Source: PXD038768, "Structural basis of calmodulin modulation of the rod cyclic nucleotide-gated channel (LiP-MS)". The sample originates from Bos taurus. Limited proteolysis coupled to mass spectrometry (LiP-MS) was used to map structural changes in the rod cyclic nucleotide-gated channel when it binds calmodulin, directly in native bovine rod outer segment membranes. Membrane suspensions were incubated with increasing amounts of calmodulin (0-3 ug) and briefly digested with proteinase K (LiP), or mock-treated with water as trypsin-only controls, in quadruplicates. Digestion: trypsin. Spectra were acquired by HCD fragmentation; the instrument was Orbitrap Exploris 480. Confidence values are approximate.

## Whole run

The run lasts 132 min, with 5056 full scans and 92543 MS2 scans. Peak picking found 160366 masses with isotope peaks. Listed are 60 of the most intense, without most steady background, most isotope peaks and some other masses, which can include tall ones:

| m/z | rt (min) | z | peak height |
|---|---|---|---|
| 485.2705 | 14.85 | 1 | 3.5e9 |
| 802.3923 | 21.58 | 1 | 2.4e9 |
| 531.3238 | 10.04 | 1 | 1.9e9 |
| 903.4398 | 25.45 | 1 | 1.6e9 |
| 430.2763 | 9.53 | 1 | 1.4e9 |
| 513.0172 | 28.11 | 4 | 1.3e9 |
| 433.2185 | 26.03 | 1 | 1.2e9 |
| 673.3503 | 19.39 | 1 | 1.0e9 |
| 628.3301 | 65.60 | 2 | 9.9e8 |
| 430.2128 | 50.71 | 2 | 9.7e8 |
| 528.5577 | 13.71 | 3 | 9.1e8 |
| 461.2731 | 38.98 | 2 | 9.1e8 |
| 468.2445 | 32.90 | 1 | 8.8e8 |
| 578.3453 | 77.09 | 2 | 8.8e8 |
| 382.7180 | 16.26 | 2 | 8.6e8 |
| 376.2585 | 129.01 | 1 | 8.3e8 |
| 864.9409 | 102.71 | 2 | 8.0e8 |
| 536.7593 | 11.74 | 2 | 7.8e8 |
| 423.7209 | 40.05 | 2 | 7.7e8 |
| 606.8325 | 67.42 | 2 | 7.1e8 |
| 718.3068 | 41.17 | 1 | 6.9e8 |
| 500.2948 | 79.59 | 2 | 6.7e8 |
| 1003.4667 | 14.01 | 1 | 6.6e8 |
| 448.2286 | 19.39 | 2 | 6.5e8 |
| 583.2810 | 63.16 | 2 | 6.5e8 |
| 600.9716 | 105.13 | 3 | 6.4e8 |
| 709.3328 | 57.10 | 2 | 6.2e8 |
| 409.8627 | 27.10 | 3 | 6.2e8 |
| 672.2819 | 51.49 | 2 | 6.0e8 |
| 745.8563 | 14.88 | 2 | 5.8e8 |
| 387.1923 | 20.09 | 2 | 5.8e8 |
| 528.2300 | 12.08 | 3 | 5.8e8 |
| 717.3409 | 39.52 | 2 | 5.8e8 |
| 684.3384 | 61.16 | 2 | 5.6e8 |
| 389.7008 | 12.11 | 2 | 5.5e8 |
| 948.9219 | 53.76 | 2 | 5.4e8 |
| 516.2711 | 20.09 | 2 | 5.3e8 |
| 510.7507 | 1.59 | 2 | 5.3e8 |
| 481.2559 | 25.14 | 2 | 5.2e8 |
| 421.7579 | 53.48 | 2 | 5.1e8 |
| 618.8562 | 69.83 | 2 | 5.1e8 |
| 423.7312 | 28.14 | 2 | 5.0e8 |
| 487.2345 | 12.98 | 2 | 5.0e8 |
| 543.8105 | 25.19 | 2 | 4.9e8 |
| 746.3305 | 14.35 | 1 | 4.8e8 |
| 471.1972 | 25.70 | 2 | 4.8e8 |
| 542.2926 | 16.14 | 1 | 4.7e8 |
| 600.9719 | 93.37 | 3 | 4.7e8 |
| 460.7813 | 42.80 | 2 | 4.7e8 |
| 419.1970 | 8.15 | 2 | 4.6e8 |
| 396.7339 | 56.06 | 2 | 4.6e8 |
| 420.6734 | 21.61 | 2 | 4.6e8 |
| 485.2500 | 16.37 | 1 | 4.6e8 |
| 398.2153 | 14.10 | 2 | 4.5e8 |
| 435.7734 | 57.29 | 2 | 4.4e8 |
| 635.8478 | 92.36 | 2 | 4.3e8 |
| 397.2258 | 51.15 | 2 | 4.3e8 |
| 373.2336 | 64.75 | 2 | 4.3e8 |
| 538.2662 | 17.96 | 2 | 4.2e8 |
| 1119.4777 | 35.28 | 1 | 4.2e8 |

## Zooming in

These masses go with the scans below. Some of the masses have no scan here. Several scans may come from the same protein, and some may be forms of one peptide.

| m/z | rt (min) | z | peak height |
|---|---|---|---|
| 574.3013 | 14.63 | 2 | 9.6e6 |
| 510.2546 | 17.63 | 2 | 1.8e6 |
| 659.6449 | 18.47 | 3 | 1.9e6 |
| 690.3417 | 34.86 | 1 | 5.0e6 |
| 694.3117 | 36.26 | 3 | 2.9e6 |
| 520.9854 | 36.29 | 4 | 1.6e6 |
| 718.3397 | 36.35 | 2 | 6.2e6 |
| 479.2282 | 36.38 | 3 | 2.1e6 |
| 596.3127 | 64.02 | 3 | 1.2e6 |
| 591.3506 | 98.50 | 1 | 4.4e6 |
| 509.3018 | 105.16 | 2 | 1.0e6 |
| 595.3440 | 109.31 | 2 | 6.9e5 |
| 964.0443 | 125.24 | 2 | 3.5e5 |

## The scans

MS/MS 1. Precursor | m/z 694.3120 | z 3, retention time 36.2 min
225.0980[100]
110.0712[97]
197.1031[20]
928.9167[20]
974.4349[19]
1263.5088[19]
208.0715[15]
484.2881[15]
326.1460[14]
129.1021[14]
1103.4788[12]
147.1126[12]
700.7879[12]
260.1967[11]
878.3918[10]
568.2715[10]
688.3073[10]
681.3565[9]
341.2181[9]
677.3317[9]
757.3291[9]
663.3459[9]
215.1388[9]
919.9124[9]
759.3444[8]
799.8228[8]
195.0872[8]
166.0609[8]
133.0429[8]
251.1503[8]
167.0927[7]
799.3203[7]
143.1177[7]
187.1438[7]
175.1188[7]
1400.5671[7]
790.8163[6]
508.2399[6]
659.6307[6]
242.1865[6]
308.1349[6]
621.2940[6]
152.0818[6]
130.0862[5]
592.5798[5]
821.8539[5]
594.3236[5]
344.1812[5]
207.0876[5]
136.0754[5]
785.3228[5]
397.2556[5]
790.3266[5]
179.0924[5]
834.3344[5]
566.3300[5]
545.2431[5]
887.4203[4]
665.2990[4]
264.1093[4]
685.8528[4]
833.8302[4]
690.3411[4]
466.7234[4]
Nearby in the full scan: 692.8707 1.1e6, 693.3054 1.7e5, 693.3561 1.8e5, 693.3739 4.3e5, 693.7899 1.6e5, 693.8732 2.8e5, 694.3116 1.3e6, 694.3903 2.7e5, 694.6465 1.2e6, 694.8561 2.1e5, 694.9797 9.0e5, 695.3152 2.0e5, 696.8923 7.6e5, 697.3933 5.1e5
Annotation:
110.0712	immonium H
129.1021	y1-H2O
130.0862	y1-NH3
133.0429	immonium C(cam)
147.1126	y1
187.1438	int TL-CO
197.1031	a2
207.0876	b2-H2O
215.1388	int TL
225.0980	b2
242.1865	y2-H2O
251.1503	int LH
260.1967	y2
308.1349	b3-H2O
326.1460	b3
344.1812	int TLE
397.2556	y3
484.2881	y4
545.2431	b9-H2O(2+)
568.2715	b5
663.3459	b6-H2O
665.2990	y16(3+)
681.3565	b6
688.3073	prec-H2O(3+)
700.7879	y11(2+)
757.3291	y12(2+)
759.3444	y6
790.8163	b13-NH3(2+)
799.3203	b13(2+)
799.8228	b13(2+) 13C
821.8539	y13(2+)
833.8302	b14-H2O(2+)
834.3344	b14-H2O(2+) 13C
878.3918	y14(2+)
919.9124	y15-H2O(2+)
928.9167	y15(2+)
974.4349	y8
1103.4788	y9
1263.5088	y10
1400.5671	y11
Interpretation: SHTLELHC[Carbamidomethyl]ESQC[Carbamidomethyl]DSHLK
Confidence in the match: 99%

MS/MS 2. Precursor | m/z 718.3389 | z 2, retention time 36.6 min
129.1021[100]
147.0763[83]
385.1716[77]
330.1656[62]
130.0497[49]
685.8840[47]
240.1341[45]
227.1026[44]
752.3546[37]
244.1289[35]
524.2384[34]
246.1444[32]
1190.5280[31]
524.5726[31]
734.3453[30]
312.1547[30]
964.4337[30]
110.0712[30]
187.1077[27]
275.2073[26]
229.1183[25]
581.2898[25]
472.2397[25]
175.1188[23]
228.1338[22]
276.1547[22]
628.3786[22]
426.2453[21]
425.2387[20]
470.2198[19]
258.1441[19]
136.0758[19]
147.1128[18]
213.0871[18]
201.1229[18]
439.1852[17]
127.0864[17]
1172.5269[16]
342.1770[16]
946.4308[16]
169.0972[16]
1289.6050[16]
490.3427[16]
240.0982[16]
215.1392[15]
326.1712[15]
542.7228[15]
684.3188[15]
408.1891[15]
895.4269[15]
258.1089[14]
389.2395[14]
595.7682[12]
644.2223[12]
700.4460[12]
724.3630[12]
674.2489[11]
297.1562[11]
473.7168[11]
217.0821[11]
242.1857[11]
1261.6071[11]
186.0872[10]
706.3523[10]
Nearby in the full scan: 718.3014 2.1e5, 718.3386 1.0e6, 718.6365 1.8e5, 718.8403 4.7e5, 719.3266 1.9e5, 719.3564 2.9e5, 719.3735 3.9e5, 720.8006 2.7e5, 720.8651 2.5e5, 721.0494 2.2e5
Annotation:
110.0712	immonium H
130.0497	y1-NH3
147.0763	y1
228.1338	y2-H2O
229.1183	y2-NH3
240.1341	b2-H2O
246.1444	y2
258.1441	b2
326.1712	int PEV
472.2397	y4
473.7168	b8-H2O(2+)
595.7682	b10(2+)
684.3188	y6
724.3630	a6
734.3453	b6-H2O
752.3546	b6
946.4308	b8-H2O
964.4337	b8
1172.5269	b10-H2O
1190.5280	b10
1261.6071	a11
1289.6050	b11
Interpretation: EKEDLHPDPEVQ
Confidence in the match: 75%

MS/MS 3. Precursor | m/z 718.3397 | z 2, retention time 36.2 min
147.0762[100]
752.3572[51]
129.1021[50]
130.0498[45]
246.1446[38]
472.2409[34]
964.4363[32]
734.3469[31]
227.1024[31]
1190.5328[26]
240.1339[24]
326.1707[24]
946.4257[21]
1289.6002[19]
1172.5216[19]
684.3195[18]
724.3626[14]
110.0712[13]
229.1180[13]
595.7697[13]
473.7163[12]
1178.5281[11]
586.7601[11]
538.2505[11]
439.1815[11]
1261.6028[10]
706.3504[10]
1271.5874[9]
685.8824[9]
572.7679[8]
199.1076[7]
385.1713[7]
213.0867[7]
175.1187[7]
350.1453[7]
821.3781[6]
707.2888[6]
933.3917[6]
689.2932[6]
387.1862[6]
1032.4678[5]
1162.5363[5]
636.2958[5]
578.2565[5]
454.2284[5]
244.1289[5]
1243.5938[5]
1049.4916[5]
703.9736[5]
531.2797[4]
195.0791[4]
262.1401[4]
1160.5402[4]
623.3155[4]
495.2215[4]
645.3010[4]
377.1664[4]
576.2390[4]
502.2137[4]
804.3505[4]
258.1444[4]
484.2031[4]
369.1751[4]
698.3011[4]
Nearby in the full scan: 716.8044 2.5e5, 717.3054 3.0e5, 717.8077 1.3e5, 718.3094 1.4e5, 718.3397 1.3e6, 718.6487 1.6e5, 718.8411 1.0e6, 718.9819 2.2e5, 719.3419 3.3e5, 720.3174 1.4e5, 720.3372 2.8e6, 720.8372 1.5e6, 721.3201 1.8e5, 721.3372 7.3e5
Annotation:
110.0712	immonium H
130.0498	y1-NH3
147.0762	y1
199.1076	int PE-CO
213.0867	int PD
227.1024	int PE
229.1180	y2-NH3
240.1339	b2-H2O
246.1446	y2
258.1444	b2
326.1707	int PEV
350.1453	int HPD
369.1751	b3-H2O
387.1862	b3
439.1815	int PDPE
454.2284	y4-H2O
472.2409	y4
473.7163	b8-H2O(2+)
484.2031	b4-H2O
495.2215	int EDLH
502.2137	b4
538.2505	int PDPEV
586.7601	b10-H2O(2+)
595.7697	b10(2+)
636.2958	b11-H2O(2+)
645.3010	b11(2+)
684.3195	y6
724.3626	a6
734.3469	b6-H2O
752.3572	b6
804.3505	y7-NH3
821.3781	y7
946.4257	b8-H2O
964.4363	b8
1032.4678	y9-NH3
1049.4916	y9
1162.5363	a10
1172.5216	b10-H2O
1178.5281	y10
1190.5328	b10
1261.6028	a11
1271.5874	b11-H2O
1289.6002	b11
Interpretation: EKEDLHPDPEVQ
Confidence in the match: 99%

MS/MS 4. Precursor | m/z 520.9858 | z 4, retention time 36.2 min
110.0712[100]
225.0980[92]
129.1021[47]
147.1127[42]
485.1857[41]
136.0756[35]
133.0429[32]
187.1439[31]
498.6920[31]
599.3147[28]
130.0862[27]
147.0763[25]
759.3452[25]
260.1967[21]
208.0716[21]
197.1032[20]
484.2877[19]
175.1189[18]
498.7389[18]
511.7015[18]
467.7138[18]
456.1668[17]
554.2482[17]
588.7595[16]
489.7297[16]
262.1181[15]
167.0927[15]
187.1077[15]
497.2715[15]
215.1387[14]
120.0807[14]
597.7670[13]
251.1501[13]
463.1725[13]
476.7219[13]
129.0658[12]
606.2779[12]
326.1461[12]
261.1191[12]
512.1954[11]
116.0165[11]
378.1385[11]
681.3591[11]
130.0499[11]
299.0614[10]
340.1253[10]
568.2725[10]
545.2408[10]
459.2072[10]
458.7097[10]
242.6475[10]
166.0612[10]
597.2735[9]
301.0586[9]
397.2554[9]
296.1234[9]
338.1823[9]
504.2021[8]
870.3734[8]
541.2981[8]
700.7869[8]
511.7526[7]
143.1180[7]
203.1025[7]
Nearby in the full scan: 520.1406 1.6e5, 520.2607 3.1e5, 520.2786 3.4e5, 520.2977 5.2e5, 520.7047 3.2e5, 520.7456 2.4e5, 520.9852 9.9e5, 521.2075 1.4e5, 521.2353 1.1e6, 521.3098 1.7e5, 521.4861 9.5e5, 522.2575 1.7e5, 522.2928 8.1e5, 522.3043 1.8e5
Same neutral mass as scan 1, in a different charge state and at about the same time. The peaks in common include scan 1's b5, b6, y1, y2, y3, y4, y6 and y11(2+).
Annotation:
110.0712	immonium H
129.1021	y1-H2O
130.0862	y1-NH3
133.0429	immonium C(cam)
147.1127	y1
187.1439	int TL-CO
197.1032	a2
215.1387	int TL
225.0980	b2
242.6475	y4(2+)
251.1501	int LH
260.1967	y2
326.1461	b3
338.1823	int SHL
340.1253	int DSH
397.2554	y3
484.2877	y4
489.7297	b8(2+)
545.2408	b9-H2O(2+)
554.2482	b9(2+)
568.2725	b5
588.7595	b10-H2O(2+)
597.7670	b10(2+)
599.3147	y5
681.3591	b6
700.7869	y11(2+)
759.3452	y6
870.3734	y7-NH3
Interpretation: SHTLELHC[Carbamidomethyl]ESQC[Carbamidomethyl]DSHLK
Confidence in the match: 99%

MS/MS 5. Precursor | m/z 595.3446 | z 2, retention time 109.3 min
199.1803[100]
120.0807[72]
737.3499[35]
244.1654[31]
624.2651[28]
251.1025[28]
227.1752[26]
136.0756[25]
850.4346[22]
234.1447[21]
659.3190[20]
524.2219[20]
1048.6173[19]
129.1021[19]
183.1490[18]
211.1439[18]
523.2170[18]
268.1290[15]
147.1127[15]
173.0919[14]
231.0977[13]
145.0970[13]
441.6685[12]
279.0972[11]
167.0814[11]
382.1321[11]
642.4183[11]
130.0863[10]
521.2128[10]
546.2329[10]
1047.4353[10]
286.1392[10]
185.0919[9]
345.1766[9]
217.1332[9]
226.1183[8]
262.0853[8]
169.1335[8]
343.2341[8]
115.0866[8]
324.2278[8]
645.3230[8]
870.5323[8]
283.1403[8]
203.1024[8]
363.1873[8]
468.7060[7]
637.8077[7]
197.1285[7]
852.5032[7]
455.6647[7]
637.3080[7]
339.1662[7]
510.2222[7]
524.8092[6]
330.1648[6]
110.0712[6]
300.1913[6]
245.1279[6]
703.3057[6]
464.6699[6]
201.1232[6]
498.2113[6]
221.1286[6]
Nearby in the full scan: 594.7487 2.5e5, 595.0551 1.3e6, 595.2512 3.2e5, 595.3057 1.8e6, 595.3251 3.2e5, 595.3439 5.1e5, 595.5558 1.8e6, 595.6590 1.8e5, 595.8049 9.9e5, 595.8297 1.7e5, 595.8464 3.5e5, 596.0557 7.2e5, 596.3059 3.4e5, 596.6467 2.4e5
Annotation:
120.0807	immonium F
129.1021	y1-H2O
130.0863	y1-NH3
145.0970	a2
147.1127	y1
173.0919	b2
244.1654	y2
300.1913	int SLV
343.2341	y3
642.4183	y6
870.5323	y8
Interpretation: ATFDISLVVPK
Confidence in the match: 99%

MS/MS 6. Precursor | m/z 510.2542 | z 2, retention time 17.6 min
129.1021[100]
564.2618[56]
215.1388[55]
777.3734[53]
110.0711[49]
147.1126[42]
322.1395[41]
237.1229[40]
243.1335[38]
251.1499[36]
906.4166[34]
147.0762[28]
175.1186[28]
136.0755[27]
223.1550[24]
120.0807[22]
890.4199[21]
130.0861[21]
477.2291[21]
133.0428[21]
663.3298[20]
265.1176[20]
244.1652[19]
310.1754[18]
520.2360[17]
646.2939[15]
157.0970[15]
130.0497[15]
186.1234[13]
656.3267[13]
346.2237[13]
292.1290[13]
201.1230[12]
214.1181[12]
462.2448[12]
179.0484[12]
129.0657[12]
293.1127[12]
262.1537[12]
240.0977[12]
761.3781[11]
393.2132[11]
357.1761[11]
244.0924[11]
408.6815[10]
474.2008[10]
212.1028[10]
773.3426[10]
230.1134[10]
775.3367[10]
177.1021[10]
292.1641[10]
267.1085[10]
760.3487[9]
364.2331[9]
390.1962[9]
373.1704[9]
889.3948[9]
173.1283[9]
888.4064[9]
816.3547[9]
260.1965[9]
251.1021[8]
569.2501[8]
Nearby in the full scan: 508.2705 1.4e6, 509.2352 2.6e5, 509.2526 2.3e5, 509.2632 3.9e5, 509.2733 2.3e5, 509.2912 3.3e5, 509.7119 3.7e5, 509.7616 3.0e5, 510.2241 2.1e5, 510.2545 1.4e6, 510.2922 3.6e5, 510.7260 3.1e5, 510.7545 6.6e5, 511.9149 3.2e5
Annotation:
129.1021	y1-H2O
130.0861	y1-NH3
147.1126	y1
215.1388	a2
230.1134	y4-H2O(2+)
243.1335	b2
357.1761	b3
373.1704	y3-NH3
390.1962	y3
477.2291	y4
564.2618	y5
663.3298	y6
760.3487	y7-NH3
777.3734	y7
888.4064	y8-H2O
889.3948	y8-NH3
906.4166	y8
Interpretation: IENVSSQDK
Confidence in the match: 99%

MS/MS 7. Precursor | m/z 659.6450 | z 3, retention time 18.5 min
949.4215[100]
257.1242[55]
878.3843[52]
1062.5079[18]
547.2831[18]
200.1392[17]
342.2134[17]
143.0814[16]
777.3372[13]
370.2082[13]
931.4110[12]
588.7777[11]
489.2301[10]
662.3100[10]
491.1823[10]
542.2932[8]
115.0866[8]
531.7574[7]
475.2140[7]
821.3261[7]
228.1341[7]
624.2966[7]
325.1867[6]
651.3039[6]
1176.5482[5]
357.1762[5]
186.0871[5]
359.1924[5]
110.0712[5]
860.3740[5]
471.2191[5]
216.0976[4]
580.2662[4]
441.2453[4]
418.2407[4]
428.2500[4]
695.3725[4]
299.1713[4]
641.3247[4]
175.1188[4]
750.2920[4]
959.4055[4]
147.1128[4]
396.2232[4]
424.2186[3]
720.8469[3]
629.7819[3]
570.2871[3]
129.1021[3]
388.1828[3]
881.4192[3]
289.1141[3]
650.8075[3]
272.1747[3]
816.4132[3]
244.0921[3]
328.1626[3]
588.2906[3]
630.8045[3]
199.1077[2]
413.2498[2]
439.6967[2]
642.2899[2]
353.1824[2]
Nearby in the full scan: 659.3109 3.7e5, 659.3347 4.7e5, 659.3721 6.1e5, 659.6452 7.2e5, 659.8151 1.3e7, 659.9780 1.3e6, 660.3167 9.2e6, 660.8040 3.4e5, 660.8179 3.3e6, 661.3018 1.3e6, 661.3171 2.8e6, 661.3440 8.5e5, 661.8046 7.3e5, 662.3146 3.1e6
Annotation:
110.0712	immonium H
129.1021	y1-H2O
147.1128	y1
216.0976	b2
359.1924	y3
695.3725	y7
720.8469	y14(2+)
881.4192	y17(2+)
Interpretation: SQPSHPSGHHETPPAAPDK
Confidence in the match: 90%

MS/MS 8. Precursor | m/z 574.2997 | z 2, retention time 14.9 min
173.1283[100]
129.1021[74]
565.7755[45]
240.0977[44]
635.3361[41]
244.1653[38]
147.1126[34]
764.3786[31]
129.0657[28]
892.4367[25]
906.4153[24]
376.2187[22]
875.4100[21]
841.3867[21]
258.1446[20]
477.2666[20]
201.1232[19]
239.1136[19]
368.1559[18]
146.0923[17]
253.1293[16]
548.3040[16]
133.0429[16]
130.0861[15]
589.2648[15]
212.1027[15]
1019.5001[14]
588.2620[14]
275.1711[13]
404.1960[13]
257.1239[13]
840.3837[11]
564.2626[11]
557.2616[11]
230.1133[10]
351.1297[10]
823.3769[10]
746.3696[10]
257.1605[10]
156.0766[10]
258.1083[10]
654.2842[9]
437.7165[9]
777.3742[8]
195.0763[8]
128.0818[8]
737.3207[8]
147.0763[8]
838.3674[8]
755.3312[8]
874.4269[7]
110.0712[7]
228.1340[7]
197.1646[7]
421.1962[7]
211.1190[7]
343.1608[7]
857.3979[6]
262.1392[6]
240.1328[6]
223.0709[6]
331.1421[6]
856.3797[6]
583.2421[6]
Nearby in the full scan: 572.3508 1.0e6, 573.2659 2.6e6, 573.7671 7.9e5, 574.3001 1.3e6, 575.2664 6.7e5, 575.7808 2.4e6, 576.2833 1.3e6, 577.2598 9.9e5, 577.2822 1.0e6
Against scan 6, the neutral mass is about 128.09 Da heavier. The peaks in common include that scan's y1, y5, y7 and y8.
Annotation:
129.1021	y1-H2O
130.0861	y1-NH3
147.1126	y1
262.1392	y2
564.2626	y5
777.3742	y7
906.4153	y8
1019.5001	y9
Interpretation: KIENVSSQDK
Confidence in the match: 90%

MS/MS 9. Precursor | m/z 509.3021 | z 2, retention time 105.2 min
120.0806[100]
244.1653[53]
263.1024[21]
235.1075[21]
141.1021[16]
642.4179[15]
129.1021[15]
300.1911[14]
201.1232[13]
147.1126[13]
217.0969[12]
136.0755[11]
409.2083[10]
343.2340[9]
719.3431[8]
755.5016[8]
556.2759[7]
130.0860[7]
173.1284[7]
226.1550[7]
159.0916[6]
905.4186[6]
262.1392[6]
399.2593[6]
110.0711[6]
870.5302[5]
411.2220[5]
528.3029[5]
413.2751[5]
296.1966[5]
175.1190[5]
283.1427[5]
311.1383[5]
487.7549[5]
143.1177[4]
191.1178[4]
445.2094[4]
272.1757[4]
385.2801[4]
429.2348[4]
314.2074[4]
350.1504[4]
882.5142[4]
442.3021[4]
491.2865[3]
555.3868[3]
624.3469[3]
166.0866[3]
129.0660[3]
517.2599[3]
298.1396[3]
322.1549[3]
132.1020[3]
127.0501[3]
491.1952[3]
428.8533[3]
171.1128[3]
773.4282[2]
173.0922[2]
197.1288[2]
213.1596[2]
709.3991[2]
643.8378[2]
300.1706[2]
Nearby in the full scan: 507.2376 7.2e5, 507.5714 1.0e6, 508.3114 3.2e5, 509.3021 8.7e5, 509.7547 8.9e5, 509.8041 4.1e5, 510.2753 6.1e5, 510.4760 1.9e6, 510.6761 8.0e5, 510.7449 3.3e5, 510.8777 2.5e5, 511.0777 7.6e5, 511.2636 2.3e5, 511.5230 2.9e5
Relative to scan 5, this peptide measures about 172.09 Da lighter. Recurring here: scan 5's y1, y2, y3, y6 and y8.
Annotation:
120.0806	immonium F
129.1021	y1-H2O
130.0860	y1-NH3
147.1126	y1
173.1284	int IS-CO
197.1288	int VP
201.1232	int IS
213.1596	int LV
226.1550	y2-H2O
235.1075	a2
244.1653	y2
263.1024	b2
296.1966	int VVP
300.1911	int SLV
314.2074	int ISL
343.2340	y3
399.2593	int SLVV
413.2751	int ISLV
429.2348	int DISL
442.3021	y4
445.2094	b4-H2O
555.3868	y5
642.4179	y6
755.5016	y7
870.5302	y8
Interpretation: FDISLVVPK
Confidence in the match: 99%

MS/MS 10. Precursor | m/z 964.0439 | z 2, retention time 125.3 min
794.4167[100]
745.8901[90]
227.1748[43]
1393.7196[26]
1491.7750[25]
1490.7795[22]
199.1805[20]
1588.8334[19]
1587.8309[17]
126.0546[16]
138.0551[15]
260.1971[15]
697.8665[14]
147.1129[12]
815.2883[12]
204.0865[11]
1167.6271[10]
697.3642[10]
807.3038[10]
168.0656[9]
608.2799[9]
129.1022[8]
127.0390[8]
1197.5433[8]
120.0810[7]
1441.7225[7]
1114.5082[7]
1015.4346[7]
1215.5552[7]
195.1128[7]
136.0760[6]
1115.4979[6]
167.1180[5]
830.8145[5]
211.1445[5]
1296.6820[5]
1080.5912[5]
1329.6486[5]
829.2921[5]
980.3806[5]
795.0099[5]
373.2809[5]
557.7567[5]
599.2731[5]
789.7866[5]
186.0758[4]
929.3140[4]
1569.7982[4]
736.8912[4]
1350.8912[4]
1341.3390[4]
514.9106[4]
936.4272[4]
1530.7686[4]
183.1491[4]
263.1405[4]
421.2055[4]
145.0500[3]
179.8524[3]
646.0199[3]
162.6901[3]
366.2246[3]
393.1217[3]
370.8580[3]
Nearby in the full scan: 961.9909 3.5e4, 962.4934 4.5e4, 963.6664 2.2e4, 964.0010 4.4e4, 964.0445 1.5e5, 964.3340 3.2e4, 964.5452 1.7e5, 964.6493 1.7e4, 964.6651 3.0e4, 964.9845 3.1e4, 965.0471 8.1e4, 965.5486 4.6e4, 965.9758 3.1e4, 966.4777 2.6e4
Annotation:
120.0810	immonium F
129.1022	y1-H2O
147.1129	y1
167.1180	int PP-CO
183.1491	int LP-CO
195.1128	int PP
199.1805	a2
211.1445	int LP
227.1748	b2
260.1971	y2
373.2809	y3
421.2055	int PPPE
697.3642	y13(2+)
697.8665	y13(2+) 13C
736.8912	y14-H2O(2+)
745.8901	y14(2+)
794.4167	y15(2+)
1080.5912	y10
1167.6271	y11
1393.7196	y13
1490.7795	y14
1491.7750	y14 13C
1587.8309	y15
1588.8334	y15 13C
Interpretation: LLLPPPESGSESFVTILK
Confidence in the match: 99%

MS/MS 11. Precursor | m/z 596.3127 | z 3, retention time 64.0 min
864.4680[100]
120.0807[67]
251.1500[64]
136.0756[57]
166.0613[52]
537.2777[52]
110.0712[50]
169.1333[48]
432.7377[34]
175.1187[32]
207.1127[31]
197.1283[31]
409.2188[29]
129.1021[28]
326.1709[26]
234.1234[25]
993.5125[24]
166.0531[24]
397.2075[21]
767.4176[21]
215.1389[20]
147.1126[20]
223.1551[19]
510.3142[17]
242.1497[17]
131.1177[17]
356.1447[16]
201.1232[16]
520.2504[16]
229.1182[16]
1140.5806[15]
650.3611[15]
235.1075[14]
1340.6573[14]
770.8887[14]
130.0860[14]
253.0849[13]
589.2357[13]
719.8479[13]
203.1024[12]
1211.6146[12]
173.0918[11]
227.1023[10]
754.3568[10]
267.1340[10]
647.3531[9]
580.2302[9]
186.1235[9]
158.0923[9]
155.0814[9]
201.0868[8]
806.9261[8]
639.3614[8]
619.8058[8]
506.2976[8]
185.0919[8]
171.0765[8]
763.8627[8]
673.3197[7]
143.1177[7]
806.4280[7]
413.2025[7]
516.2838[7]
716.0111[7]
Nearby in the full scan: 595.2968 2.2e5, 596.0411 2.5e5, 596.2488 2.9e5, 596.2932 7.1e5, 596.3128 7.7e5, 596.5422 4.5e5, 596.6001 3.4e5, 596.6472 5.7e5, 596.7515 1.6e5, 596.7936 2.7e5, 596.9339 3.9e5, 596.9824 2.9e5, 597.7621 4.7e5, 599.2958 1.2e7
Annotation:
110.0712	immonium H
120.0807	immonium F
158.0923	y1-NH3
175.1187	y1
223.1551	a2
251.1500	b2
326.1709	int PVE
397.2075	int PVEA
432.7377	y8(2+)
510.3142	y4
639.3614	y5
647.3531	b6
673.3197	int PVEAFE
767.4176	y7
864.4680	y8
993.5125	y9
1140.5806	y10
1211.6146	y11
1340.6573	y12
Interpretation: IHPVEAFEPGAEHVVR
Confidence in the match: 99%

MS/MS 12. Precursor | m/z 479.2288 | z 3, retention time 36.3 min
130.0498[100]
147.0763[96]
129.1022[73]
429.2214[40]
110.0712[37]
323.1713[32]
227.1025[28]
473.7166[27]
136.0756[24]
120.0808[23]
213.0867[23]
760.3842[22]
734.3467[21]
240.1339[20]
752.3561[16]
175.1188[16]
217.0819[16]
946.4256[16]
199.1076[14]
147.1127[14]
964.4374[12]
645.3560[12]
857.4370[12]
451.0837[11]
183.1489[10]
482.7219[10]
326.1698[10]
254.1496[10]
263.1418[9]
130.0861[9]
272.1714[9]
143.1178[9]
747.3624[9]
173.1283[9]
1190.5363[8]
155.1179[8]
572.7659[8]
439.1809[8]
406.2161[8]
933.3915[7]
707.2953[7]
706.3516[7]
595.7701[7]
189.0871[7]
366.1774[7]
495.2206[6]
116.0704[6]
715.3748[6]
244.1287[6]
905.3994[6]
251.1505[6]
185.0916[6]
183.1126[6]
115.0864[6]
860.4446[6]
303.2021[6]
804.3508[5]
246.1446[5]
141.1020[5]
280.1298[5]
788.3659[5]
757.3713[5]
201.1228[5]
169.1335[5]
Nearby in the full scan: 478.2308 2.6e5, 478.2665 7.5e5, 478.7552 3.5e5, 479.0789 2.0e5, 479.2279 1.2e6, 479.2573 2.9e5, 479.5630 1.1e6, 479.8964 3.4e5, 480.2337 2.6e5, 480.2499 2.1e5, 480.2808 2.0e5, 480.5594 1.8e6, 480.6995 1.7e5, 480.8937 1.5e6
Same neutral mass as scan 3, in a different charge state and at about the same time. Recurring here: scan 3's b6, b8, b10, b10(2+), y1 and y2.
Annotation:
110.0712	immonium H
130.0498	y1-NH3
147.0763	y1
185.0916	b3-H2O(2+)
240.1339	b2-H2O
246.1446	y2
326.1698	int PEV
366.1774	int DLH
439.1809	int PDPE
473.7166	b8-H2O(2+)
482.7219	b8(2+)
495.2206	int EDLH
595.7701	b10(2+)
734.3467	b6-H2O
752.3561	b6
804.3508	y7-NH3
946.4256	b8-H2O
964.4374	b8
1190.5363	b10
Interpretation: EKEDLHPDPEVQ
Confidence in the match: 65%

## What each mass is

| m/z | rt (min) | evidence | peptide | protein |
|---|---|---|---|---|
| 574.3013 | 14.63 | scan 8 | KIENVSSQDK | CHL1 |
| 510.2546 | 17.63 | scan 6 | IENVSSQDK | CHL1 |
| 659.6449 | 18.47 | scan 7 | SQPSHPSGHHETPPAAPDK | CHL1 |
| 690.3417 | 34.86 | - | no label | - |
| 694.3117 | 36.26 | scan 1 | SHTLELHC[Carbamidomethyl]ESQC[Carbamidomethyl]DSHLK | CHL1 |
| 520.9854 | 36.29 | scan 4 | SHTLELHC[Carbamidomethyl]ESQC[Carbamidomethyl]DSHLK | CHL1 |
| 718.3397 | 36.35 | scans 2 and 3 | EKEDLHPDPEVQ | CHL1 |
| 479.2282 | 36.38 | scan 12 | EKEDLHPDPEVQ (uncertain) | CHL1, if the peptide is right |
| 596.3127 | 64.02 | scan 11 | IHPVEAFEPGAEHVVR | CHL1 |
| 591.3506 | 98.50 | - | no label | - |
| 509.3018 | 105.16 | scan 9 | FDISLVVPK | NPEPPS |
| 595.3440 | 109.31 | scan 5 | ATFDISLVVPK | NPEPPS |
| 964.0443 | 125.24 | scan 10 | LLLPPPESGSESFVTILK | CHL1 |

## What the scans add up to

- Scans 1, 3, 4, 6, 7, 8, 10 and 11: 7 peptides of Neural cell adhesion molecule L1-like protein (CHL1, A0A3Q1NDP4). These scans cover residues 253-270, 312-321, 545-561, 711-729, 1048-1063 and 1132-1143 of its 1225 residues. Scans 2 and 12 may belong here too.
- Scans 5 and 9: 2 peptides of Aminopeptidase (NPEPPS, E1BP91). These scans cover residues 200-210 of its 921 residues.